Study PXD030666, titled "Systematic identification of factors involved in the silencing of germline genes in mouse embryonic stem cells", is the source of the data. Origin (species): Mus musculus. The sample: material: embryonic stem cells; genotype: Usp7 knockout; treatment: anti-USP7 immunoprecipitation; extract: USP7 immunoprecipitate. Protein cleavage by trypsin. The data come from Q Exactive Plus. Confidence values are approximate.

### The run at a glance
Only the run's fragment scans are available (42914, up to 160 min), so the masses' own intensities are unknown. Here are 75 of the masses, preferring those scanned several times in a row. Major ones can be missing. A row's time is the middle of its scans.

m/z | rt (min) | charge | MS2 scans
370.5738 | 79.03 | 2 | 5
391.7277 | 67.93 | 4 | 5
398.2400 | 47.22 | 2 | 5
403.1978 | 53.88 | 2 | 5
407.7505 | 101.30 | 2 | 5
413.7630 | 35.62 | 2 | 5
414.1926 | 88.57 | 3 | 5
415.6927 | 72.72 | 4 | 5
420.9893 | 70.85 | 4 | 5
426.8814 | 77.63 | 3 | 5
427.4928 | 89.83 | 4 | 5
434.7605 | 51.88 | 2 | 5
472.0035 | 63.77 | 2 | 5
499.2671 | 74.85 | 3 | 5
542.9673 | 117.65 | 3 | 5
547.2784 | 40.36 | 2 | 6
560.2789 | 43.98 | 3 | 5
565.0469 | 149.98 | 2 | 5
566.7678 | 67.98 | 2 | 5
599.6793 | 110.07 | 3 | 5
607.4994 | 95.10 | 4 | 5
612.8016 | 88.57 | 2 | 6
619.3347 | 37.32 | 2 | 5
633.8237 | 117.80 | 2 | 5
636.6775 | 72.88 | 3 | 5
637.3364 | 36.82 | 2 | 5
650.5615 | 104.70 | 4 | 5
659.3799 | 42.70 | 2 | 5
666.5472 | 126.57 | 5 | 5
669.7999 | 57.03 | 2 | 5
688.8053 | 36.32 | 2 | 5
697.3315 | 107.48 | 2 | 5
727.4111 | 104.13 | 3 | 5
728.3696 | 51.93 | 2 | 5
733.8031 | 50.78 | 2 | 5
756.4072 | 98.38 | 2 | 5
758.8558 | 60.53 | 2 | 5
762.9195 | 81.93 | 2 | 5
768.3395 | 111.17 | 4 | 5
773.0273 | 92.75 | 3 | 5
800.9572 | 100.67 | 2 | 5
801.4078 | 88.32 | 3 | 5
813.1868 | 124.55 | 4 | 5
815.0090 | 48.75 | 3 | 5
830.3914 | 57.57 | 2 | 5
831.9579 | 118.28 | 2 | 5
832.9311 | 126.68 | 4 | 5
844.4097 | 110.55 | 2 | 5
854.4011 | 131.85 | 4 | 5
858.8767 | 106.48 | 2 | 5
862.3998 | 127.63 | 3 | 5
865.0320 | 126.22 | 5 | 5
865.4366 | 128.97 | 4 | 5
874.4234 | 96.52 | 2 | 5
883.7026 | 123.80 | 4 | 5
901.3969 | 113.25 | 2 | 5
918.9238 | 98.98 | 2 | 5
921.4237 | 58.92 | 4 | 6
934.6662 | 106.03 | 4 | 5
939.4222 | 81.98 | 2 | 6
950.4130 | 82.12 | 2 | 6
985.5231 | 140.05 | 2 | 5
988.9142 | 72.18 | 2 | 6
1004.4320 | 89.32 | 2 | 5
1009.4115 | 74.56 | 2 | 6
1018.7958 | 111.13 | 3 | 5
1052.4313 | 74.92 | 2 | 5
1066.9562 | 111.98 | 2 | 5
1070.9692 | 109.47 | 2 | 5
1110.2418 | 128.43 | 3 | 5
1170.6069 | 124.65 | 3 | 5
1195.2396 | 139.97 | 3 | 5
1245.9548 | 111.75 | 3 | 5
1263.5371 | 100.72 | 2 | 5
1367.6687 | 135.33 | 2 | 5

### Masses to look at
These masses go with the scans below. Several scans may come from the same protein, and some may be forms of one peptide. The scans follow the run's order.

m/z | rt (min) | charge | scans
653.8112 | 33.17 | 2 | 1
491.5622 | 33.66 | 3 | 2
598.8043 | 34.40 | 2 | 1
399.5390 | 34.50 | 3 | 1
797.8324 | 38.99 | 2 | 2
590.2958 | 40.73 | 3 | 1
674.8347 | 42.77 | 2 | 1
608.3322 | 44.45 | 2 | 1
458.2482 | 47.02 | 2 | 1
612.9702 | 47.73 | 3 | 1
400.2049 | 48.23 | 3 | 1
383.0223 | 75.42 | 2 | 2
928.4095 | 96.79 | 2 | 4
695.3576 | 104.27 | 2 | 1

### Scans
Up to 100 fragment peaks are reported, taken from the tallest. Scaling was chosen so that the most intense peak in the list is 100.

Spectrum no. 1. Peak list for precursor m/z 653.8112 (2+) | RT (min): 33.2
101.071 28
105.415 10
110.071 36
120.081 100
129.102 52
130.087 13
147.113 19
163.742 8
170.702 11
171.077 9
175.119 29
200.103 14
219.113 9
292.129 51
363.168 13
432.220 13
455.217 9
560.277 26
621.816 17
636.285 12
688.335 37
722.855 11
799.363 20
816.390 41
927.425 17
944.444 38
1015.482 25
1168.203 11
Candidate: SGFAQQQQQER
Confidence: 0.99
Protein: Pericentrin (Pcnt, P48725)
What each peak is:
175.119: y1
432.220: y3
560.277: y4
688.335: y5
816.390: y6
944.444: y7
1015.482: y8
292.129: b3
363.168: b4
799.363: y6-NH3
927.425: y7-NH3
200.103: int AQ
219.113: int FA
101.071: immonium Q
120.081: immonium F

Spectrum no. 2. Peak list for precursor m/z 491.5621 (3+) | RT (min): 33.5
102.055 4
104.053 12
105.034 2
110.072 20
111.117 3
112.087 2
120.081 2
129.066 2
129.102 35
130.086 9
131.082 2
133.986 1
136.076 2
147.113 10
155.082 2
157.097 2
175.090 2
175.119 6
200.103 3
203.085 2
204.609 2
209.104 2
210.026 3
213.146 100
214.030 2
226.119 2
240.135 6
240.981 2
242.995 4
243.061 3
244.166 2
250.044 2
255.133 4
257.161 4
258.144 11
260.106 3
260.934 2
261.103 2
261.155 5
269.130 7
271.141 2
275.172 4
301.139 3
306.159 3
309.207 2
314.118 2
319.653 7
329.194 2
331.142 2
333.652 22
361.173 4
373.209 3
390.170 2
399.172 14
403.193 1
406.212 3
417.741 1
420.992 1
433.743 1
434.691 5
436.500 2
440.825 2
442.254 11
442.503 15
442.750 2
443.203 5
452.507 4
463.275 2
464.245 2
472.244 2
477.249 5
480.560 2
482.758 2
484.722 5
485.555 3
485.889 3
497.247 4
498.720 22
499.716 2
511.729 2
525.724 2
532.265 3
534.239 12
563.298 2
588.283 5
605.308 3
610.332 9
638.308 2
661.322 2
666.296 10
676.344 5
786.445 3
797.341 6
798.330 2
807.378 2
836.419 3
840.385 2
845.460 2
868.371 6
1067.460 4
Candidate: HRNEEMAQAMQK
Confidence: 0.99
Protein: Pericentrin (Pcnt, P48725)
What each peak is:
147.113: y1
275.172: y2
406.212: y3
477.249: y4
605.308: y5
676.344: y6
807.378: y7
204.609: b3²⁺
269.130: b4²⁺
666.296: b5
333.652: b5²⁺
797.341: b6
399.172: b6²⁺
868.371: b7
434.691: b7²⁺
498.720: b8²⁺
1067.460: b9
534.239: b9²⁺
129.102: y1-H2O
130.086: y1-NH3
257.161: y2-H2O
258.144: y2-NH3
588.283: y5-NH3
390.170: b6-H2O²⁺
525.724: b9-NH3²⁺
840.385: a7
485.555: precursor-H2O³⁺
485.889: precursor-NH3³⁺
271.141: int AQA
331.142: int MAQ
102.055: immonium E
104.053: immonium M
110.072: immonium H
112.087: immonium R-NH3

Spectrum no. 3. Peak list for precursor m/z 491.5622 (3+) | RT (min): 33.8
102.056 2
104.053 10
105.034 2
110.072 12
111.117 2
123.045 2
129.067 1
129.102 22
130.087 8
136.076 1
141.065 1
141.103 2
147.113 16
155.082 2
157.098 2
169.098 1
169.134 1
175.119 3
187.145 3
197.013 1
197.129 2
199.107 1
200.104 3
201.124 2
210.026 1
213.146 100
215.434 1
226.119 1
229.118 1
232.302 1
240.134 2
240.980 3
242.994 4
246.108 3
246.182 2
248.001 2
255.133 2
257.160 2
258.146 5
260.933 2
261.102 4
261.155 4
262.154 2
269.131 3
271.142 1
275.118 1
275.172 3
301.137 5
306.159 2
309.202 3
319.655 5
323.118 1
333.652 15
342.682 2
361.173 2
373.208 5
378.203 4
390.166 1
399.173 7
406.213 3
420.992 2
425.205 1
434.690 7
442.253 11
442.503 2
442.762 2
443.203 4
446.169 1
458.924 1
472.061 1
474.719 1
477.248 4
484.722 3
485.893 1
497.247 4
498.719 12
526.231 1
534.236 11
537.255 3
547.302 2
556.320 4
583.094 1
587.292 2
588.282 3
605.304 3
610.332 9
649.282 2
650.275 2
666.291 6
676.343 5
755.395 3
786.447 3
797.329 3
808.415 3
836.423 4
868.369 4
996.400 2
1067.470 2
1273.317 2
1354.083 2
Same precursor as scan 2 and at about the same time. Shared peaks include scan 2's b9, b9²⁺, y1, y2, y3, y4, y5 and y6.
Candidate: HRNEEMAQAMQK
Confidence: 0.99
Protein: Pericentrin (Pcnt, P48725)
What each peak is:
147.113: y1
275.172: y2
406.213: y3
477.248: y4
605.304: y5
676.343: y6
537.255: b4
269.131: b4²⁺
666.291: b5
333.652: b5²⁺
797.329: b6
399.173: b6²⁺
868.369: b7
434.690: b7²⁺
498.719: b8²⁺
1067.470: b9
534.236: b9²⁺
129.102: y1-H2O
130.087: y1-NH3
257.160: y2-H2O
258.146: y2-NH3
588.282: y5-NH3
390.166: b6-H2O²⁺
485.893: precursor-NH3³⁺
271.142: int AQA
102.056: immonium E
104.053: immonium M
110.072: immonium H

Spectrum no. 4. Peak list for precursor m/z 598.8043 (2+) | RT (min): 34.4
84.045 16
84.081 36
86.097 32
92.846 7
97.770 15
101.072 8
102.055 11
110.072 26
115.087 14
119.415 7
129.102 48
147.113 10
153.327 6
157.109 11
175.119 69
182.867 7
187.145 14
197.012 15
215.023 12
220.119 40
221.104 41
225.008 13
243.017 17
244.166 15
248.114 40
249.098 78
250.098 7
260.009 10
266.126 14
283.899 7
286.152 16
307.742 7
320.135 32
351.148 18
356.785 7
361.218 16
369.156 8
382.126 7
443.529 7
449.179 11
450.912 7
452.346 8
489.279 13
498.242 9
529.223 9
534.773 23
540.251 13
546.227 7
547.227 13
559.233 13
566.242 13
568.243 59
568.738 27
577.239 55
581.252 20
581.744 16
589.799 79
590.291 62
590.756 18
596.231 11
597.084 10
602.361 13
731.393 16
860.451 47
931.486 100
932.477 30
Candidate: QHAEELQSVR
Confidence: 0.99
Protein: Pericentrin (Pcnt, P48725)
What each peak is:
175.119: y1
361.218: y3
489.279: y4
602.361: y5
731.393: y6
860.451: y7
931.486: y8
534.773: y9²⁺
266.126: b2
157.109: y1-H2O
248.114: b2-H2O
249.098: b2-NH3
320.135: b3-NH3
449.179: b4-NH3
577.239: b5-H2O
101.072: a1
589.799: precursor-H2O²⁺
590.291: precursor-NH3²⁺
84.045: immonium E-H2O
86.097: immonium L/I
102.055: immonium E
110.072: immonium H

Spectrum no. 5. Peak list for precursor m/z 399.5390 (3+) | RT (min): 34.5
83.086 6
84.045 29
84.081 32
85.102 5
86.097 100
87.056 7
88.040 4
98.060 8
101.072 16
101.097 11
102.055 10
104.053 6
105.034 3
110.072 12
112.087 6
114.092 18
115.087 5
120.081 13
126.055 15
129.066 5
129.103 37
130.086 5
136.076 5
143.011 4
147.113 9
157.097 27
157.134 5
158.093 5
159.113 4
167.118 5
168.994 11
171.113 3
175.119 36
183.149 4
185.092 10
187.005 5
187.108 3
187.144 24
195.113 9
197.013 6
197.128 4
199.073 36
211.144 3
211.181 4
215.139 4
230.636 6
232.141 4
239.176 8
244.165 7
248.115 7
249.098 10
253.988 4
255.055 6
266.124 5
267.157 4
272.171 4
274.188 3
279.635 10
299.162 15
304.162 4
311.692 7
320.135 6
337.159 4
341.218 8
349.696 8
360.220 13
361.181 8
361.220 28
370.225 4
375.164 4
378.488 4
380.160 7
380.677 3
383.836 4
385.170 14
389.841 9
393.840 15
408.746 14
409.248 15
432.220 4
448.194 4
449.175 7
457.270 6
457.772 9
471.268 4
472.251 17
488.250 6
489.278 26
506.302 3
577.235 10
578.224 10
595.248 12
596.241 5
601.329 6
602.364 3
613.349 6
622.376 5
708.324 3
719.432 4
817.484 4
Same neutral mass as scan 4, at another charge and at about the same time. The peaks in common include scan 4's b2, y1, y3, y4 and y5.
Candidate: QHAEELQSVR
Confidence: 0.99
Protein: Pericentrin (Pcnt, P48725)
What each peak is:
175.119: y1
274.188: y2
361.220: y3
489.278: y4
602.364: y5
266.124: b2
337.159: b3
595.248: b5
158.093: y1-NH3
471.268: y4-H2O
472.251: y4-NH3
248.115: b2-H2O
249.098: b2-NH3
320.135: b3-NH3
448.194: b4-H2O
449.175: b4-NH3
577.235: b5-H2O
578.224: b5-NH3
101.072: a1
84.045: immonium E-H2O
86.097: immonium L/I
102.055: immonium E
110.072: immonium H
112.087: immonium R-NH3

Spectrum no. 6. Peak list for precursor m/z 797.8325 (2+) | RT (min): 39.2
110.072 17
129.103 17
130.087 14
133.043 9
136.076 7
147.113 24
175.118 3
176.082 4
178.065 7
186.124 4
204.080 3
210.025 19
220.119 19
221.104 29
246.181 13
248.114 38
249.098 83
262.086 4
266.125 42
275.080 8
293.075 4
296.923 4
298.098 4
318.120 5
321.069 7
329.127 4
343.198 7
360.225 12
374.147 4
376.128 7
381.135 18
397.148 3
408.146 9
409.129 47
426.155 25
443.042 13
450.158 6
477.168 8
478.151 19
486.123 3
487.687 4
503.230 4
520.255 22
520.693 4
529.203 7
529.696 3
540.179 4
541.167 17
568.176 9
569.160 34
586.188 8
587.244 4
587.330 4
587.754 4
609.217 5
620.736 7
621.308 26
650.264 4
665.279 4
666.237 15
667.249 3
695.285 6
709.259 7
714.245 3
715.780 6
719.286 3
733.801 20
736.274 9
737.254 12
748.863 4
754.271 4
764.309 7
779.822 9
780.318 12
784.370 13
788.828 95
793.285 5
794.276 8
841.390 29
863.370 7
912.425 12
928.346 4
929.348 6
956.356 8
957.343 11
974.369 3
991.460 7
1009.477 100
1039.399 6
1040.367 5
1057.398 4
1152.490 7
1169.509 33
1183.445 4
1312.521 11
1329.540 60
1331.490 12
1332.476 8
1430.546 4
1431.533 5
Candidate: QHC[Carbamidomethyl]C[Carbamidomethyl]PAGYTC[Carbamidomethyl]NVK
Confidence: 0.99
Protein: Progranulin (Grn, P28798)
What each peak is:
147.113: y1
246.181: y2
360.225: y3
520.255: y4
621.308: y5
784.370: y6
841.390: y7
912.425: y8
1009.477: y9
1169.509: y10
1329.540: y11
665.279: y11²⁺
733.801: y12²⁺
266.125: b2
426.155: b3
586.188: b4
754.271: b6
974.369: b8
487.687: b8²⁺
129.103: y1-H2O
130.087: y1-NH3
343.198: y3-NH3
503.230: y4-NH3
991.460: y9-H2O
1152.490: y10-NH3
1312.521: y11-NH3
248.114: b2-H2O
249.098: b2-NH3
408.146: b3-H2O
409.129: b3-NH3
568.176: b4-H2O
569.160: b4-NH3
736.274: b6-H2O
737.254: b6-NH3
793.285: b7-H2O
794.276: b7-NH3
397.148: b7-H2O²⁺
956.356: b8-H2O
957.343: b8-NH3
1057.398: b9-H2O
529.203: b9-H2O²⁺
529.696: b9-NH3²⁺
609.217: b10-H2O²⁺
666.237: b11-H2O²⁺
1430.546: b12-H2O
1431.533: b12-NH3
715.780: b12-H2O²⁺
788.828: precursor-H2O²⁺
262.086: int TC[Carbamidomethyl]
275.080: int C[Carbamidomethyl]N
293.075: int C[Carbamidomethyl]C[Carbamidomethyl]-CO
298.098: int HC[Carbamidomethyl]
321.069: int C[Carbamidomethyl]C[Carbamidomethyl]
329.127: int C[Carbamidomethyl]PA
374.147: int C[Carbamidomethyl]NV
376.128: int TC[Carbamidomethyl]N
650.264: int PAGYTC[Carbamidomethyl]
110.072: immonium H
133.043: immonium C(cam)
136.076: immonium Y

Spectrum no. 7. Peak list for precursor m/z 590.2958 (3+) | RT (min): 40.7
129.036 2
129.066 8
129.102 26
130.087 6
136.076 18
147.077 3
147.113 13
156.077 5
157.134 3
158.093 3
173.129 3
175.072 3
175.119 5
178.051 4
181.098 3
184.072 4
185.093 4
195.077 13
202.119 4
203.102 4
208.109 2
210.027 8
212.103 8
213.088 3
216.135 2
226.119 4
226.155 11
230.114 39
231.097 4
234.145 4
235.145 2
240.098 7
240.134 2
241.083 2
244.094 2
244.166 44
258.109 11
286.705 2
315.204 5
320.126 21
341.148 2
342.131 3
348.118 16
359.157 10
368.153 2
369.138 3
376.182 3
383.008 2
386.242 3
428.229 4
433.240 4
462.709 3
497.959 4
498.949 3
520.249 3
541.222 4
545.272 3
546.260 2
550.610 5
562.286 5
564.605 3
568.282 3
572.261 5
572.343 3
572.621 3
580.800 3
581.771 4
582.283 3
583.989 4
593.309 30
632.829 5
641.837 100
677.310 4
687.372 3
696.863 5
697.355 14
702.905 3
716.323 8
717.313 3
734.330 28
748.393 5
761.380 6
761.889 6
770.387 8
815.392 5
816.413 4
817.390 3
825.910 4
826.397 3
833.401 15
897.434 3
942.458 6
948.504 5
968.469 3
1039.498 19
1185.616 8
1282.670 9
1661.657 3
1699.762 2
Candidate: TQEQPPGSKEDSVAAPK
Confidence: 0.99
Protein: Rho GTPase-activating protein 23 (Arhgap23, Q69ZH9)
What each peak is:
147.113: y1
244.166: y2
315.204: y3
386.242: y4
572.343: y6
687.372: y7
816.413: y8
1185.616: y12
593.309: y12²⁺
1282.670: y13
641.837: y13²⁺
770.387: y15²⁺
230.114: b2
359.157: b3
129.102: y1-H2O
130.087: y1-NH3
226.155: y2-H2O
632.829: y13-H2O²⁺
696.863: y14-H2O²⁺
697.355: y14-NH3²⁺
761.380: y15-H2O²⁺
825.910: y16-NH3²⁺
212.103: b2-H2O
213.088: b2-NH3
341.148: b3-H2O
342.131: b3-NH3
202.119: a2
216.135: int SK
226.119: int QP
240.098: int QE-H2O
240.134: int AAP
258.109: int QE

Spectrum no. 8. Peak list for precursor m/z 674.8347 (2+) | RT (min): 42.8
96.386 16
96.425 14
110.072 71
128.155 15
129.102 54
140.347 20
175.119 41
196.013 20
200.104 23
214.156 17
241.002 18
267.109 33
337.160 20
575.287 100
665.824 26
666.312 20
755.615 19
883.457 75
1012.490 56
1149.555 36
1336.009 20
Candidate: AQHESELEHLR
Confidence: 0.90
Protein: Pericentrin (Pcnt, P48725)
What each peak is:
175.119: y1
883.457: y7
1012.490: y8
1149.555: y9
575.287: y9²⁺
200.104: b2
337.160: b3
665.824: precursor-H2O²⁺
666.312: precursor-NH3²⁺
267.109: int HE
110.072: immonium H

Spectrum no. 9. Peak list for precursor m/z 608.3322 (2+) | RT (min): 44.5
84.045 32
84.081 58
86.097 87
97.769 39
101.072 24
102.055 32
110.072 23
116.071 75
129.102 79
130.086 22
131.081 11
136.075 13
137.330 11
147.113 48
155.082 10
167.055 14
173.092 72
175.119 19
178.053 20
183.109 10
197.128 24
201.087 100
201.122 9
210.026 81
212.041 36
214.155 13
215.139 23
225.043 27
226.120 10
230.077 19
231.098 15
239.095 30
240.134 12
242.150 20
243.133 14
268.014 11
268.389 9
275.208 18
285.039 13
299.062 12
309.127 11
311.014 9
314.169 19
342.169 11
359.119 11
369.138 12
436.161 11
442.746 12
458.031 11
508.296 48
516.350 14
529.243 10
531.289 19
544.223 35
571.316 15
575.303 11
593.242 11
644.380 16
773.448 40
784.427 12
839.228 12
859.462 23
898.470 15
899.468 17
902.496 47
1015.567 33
Candidate: AELEEQLQKK
Confidence: 0.99
Protein: Pericentrin (Pcnt, P48725)
What each peak is:
147.113: y1
275.208: y2
516.350: y4
773.448: y6
902.496: y7
1015.567: y8
508.296: y8²⁺
201.087: b2
314.169: b3
129.102: y1-H2O
130.086: y1-NH3
442.746: y7-H2O²⁺
173.092: a2
84.045: immonium E-H2O
84.081: immonium K-NH3
86.097: immonium L/I
101.072: immonium Q
102.055: immonium E

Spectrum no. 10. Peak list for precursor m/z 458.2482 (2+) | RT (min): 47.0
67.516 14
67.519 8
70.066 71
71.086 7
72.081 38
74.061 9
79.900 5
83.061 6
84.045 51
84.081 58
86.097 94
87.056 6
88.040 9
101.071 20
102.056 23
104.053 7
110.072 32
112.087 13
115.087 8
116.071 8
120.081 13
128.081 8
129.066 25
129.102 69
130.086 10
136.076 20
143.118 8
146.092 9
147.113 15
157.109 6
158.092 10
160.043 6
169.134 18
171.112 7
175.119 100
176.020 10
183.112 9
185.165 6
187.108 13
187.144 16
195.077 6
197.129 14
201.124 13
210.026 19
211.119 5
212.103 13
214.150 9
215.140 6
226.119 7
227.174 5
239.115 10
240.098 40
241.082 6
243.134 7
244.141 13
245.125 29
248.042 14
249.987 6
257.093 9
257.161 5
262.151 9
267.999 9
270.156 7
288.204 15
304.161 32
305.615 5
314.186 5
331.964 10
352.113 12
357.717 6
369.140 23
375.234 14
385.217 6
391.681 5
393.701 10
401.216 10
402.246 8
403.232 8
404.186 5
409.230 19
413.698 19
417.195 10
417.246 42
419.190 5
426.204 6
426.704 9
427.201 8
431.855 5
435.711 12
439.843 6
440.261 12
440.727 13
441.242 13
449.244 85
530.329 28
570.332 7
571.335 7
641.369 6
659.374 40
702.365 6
Candidate: QQELLER
Confidence: 0.95
Protein: Pericentrin (Pcnt, P48725)
What each peak is:
175.119: y1
304.161: y2
417.246: y3
530.329: y4
659.374: y5
157.109: y1-H2O
158.092: y1-NH3
641.369: y5-H2O
385.217: y6-H2O²⁺
239.115: b2-H2O
240.098: b2-NH3
369.140: b3-NH3
101.071: a1
449.244: precursor-H2O²⁺
84.045: immonium E-H2O
86.097: immonium L/I
102.056: immonium E
112.087: immonium R-NH3

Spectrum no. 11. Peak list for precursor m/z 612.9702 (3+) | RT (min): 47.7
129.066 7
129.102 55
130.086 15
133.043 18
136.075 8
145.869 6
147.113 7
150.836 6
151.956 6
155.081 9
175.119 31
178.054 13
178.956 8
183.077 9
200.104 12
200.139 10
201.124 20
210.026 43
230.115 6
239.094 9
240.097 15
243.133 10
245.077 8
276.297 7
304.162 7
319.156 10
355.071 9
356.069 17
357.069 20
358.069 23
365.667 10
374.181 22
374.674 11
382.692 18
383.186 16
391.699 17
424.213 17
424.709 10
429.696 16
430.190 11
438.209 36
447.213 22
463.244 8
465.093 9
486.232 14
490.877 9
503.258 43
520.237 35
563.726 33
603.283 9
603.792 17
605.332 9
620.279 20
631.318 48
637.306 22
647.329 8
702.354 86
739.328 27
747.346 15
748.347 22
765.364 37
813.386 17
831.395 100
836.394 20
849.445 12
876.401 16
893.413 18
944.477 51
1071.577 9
Candidate: QAAHTQQQLEAQAQER
Confidence: 0.99
Protein: Pericentrin (Pcnt, P48725)
What each peak is:
175.119: y1
304.162: y2
503.258: y4
631.318: y5
702.354: y6
831.395: y7
944.477: y8
200.104: b2
637.306: b6
319.156: b6²⁺
765.364: b7
383.186: b7²⁺
447.213: b8²⁺
603.792: b11²⁺
486.232: y4-NH3
813.386: y7-H2O
183.077: b2-NH3
620.279: b6-NH3
374.181: b7-H2O²⁺
374.674: b7-NH3²⁺
876.401: b8-NH3
438.209: b8-H2O²⁺
230.115: int TQ
243.133: int LE

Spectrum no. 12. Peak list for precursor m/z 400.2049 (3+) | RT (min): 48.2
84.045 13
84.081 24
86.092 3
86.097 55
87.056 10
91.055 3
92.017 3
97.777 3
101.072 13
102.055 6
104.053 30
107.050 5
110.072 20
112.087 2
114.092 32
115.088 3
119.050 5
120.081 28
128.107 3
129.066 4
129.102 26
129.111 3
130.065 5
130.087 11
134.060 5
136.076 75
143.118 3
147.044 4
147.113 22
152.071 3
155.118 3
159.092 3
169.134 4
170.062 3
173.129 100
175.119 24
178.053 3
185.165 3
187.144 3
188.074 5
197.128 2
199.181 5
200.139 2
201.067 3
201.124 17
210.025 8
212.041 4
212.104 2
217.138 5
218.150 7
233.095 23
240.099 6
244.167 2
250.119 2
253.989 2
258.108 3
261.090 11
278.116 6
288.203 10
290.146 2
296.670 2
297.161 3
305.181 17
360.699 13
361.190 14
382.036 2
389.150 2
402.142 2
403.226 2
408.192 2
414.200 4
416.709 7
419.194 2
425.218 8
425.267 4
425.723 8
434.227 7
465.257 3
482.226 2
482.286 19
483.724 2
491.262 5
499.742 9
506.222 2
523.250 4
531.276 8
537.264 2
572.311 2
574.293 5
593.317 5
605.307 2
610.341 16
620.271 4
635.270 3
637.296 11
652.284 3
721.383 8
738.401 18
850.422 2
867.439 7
Candidate: SLMEQQGHLR
Confidence: 0.99
Protein: Pericentrin (Pcnt, P48725)
What each peak is:
175.119: y1
288.203: y2
425.267: y3
482.286: y4
610.341: y5
738.401: y6
867.439: y7
434.227: y7²⁺
499.742: y8²⁺
201.124: b2
465.257: y4-NH3
593.317: y5-NH3
297.161: y5-NH3²⁺
721.383: y6-NH3
361.190: y6-NH3²⁺
850.422: y7-NH3
425.218: y7-H2O²⁺
173.129: a2
233.095: int ME-CO
240.099: int EQ-H2O
258.108: int EQ
261.090: int ME
389.150: int MEQ
84.045: immonium E-H2O
86.097: immonium L/I
101.072: immonium Q
102.055: immonium E
104.053: immonium M
110.072: immonium H
112.087: immonium R-NH3
425.723: y7-H2O²⁺ 13C

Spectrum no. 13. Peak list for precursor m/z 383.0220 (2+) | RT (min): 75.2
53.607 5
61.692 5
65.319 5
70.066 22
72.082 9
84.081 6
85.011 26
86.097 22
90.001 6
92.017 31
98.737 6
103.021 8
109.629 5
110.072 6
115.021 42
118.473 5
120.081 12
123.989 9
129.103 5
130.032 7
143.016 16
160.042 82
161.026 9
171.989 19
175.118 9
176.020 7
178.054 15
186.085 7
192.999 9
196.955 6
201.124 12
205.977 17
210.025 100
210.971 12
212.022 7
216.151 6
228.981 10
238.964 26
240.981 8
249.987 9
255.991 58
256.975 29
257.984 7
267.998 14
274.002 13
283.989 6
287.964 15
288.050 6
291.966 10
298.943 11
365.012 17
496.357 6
Candidate: no reliable match

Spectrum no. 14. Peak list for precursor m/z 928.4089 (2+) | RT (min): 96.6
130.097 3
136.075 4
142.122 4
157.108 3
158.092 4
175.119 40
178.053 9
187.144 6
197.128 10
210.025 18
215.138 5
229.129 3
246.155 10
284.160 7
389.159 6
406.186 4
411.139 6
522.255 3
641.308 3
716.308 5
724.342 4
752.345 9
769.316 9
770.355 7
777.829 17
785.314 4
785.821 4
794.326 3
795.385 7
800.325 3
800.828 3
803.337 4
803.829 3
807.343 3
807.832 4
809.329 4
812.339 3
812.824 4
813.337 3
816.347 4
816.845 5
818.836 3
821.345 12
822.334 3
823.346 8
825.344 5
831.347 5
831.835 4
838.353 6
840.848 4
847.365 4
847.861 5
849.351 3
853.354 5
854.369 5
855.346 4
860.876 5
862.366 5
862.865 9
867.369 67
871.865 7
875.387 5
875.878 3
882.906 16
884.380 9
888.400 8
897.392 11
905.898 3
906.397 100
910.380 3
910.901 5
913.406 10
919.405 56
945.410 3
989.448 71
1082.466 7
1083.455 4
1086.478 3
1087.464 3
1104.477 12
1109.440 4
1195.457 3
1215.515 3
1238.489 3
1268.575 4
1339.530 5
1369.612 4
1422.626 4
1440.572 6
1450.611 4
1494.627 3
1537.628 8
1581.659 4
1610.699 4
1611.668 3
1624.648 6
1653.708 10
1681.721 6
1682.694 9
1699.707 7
Candidate: none found

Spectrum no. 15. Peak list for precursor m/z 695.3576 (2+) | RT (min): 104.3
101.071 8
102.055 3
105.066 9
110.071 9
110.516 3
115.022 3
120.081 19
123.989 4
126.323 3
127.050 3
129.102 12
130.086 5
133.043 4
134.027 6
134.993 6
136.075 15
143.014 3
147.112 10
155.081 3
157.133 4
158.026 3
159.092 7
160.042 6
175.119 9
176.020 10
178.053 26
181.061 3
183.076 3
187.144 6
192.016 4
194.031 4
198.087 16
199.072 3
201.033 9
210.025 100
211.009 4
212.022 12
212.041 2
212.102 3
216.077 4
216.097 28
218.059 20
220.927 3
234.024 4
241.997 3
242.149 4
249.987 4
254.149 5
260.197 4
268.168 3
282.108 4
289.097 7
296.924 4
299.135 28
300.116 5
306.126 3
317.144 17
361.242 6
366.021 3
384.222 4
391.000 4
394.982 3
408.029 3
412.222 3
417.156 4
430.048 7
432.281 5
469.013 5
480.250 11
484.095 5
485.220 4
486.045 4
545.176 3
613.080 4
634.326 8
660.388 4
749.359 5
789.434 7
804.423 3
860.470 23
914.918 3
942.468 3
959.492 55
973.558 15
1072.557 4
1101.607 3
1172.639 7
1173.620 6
Candidate: GC[Carbamidomethyl]AQLAEEVATLK
Confidence: 0.99
Protein: Pericentrin (Pcnt, P48725)
What each peak is:
147.112: y1
260.197: y2
361.242: y3
432.281: y4
660.388: y6
789.434: y7
860.470: y8
973.558: y9
1101.607: y10
1172.639: y11
218.059: b2
289.097: b3
417.156: b4
129.102: y1-H2O
130.086: y1-NH3
101.071: immonium Q
102.055: immonium E
133.043: immonium C(cam)

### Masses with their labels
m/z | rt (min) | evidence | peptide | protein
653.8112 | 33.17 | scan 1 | SGFAQQQQQER | Pcnt
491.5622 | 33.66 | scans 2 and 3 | HRNEEMAQAMQK | Pcnt
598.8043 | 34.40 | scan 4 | QHAEELQSVR | Pcnt
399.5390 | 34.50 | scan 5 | QHAEELQSVR | Pcnt
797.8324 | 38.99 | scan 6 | QHC[Carbamidomethyl]C[Carbamidomethyl]PAGYTC[Carbamidomethyl]NVK | Grn
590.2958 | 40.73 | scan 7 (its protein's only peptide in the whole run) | TQEQPPGSKEDSVAAPK | Arhgap23 (rests on one peptide)
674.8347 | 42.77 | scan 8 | AQHESELEHLR | Pcnt
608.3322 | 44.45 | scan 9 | AELEEQLQKK | Pcnt
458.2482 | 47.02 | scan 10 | QQELLER | Pcnt
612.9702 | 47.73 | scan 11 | QAAHTQQQLEAQAQER | Pcnt
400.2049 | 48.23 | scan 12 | SLMEQQGHLR | Pcnt
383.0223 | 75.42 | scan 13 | unknown | -
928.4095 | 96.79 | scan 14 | unknown | -
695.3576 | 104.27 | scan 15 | GC[Carbamidomethyl]AQLAEEVATLK | Pcnt

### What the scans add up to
- Scans 1, 2, 3, 4, 5, 8, 9, 10, 11, 12 and 15: 9 peptides of Pericentrin (Pcnt, P48725). These scans cover residues 379-400, 563-572, 746-755, 773-782, 1074-1092, 1229-1241 and 2455-2470 of its 2898 residues.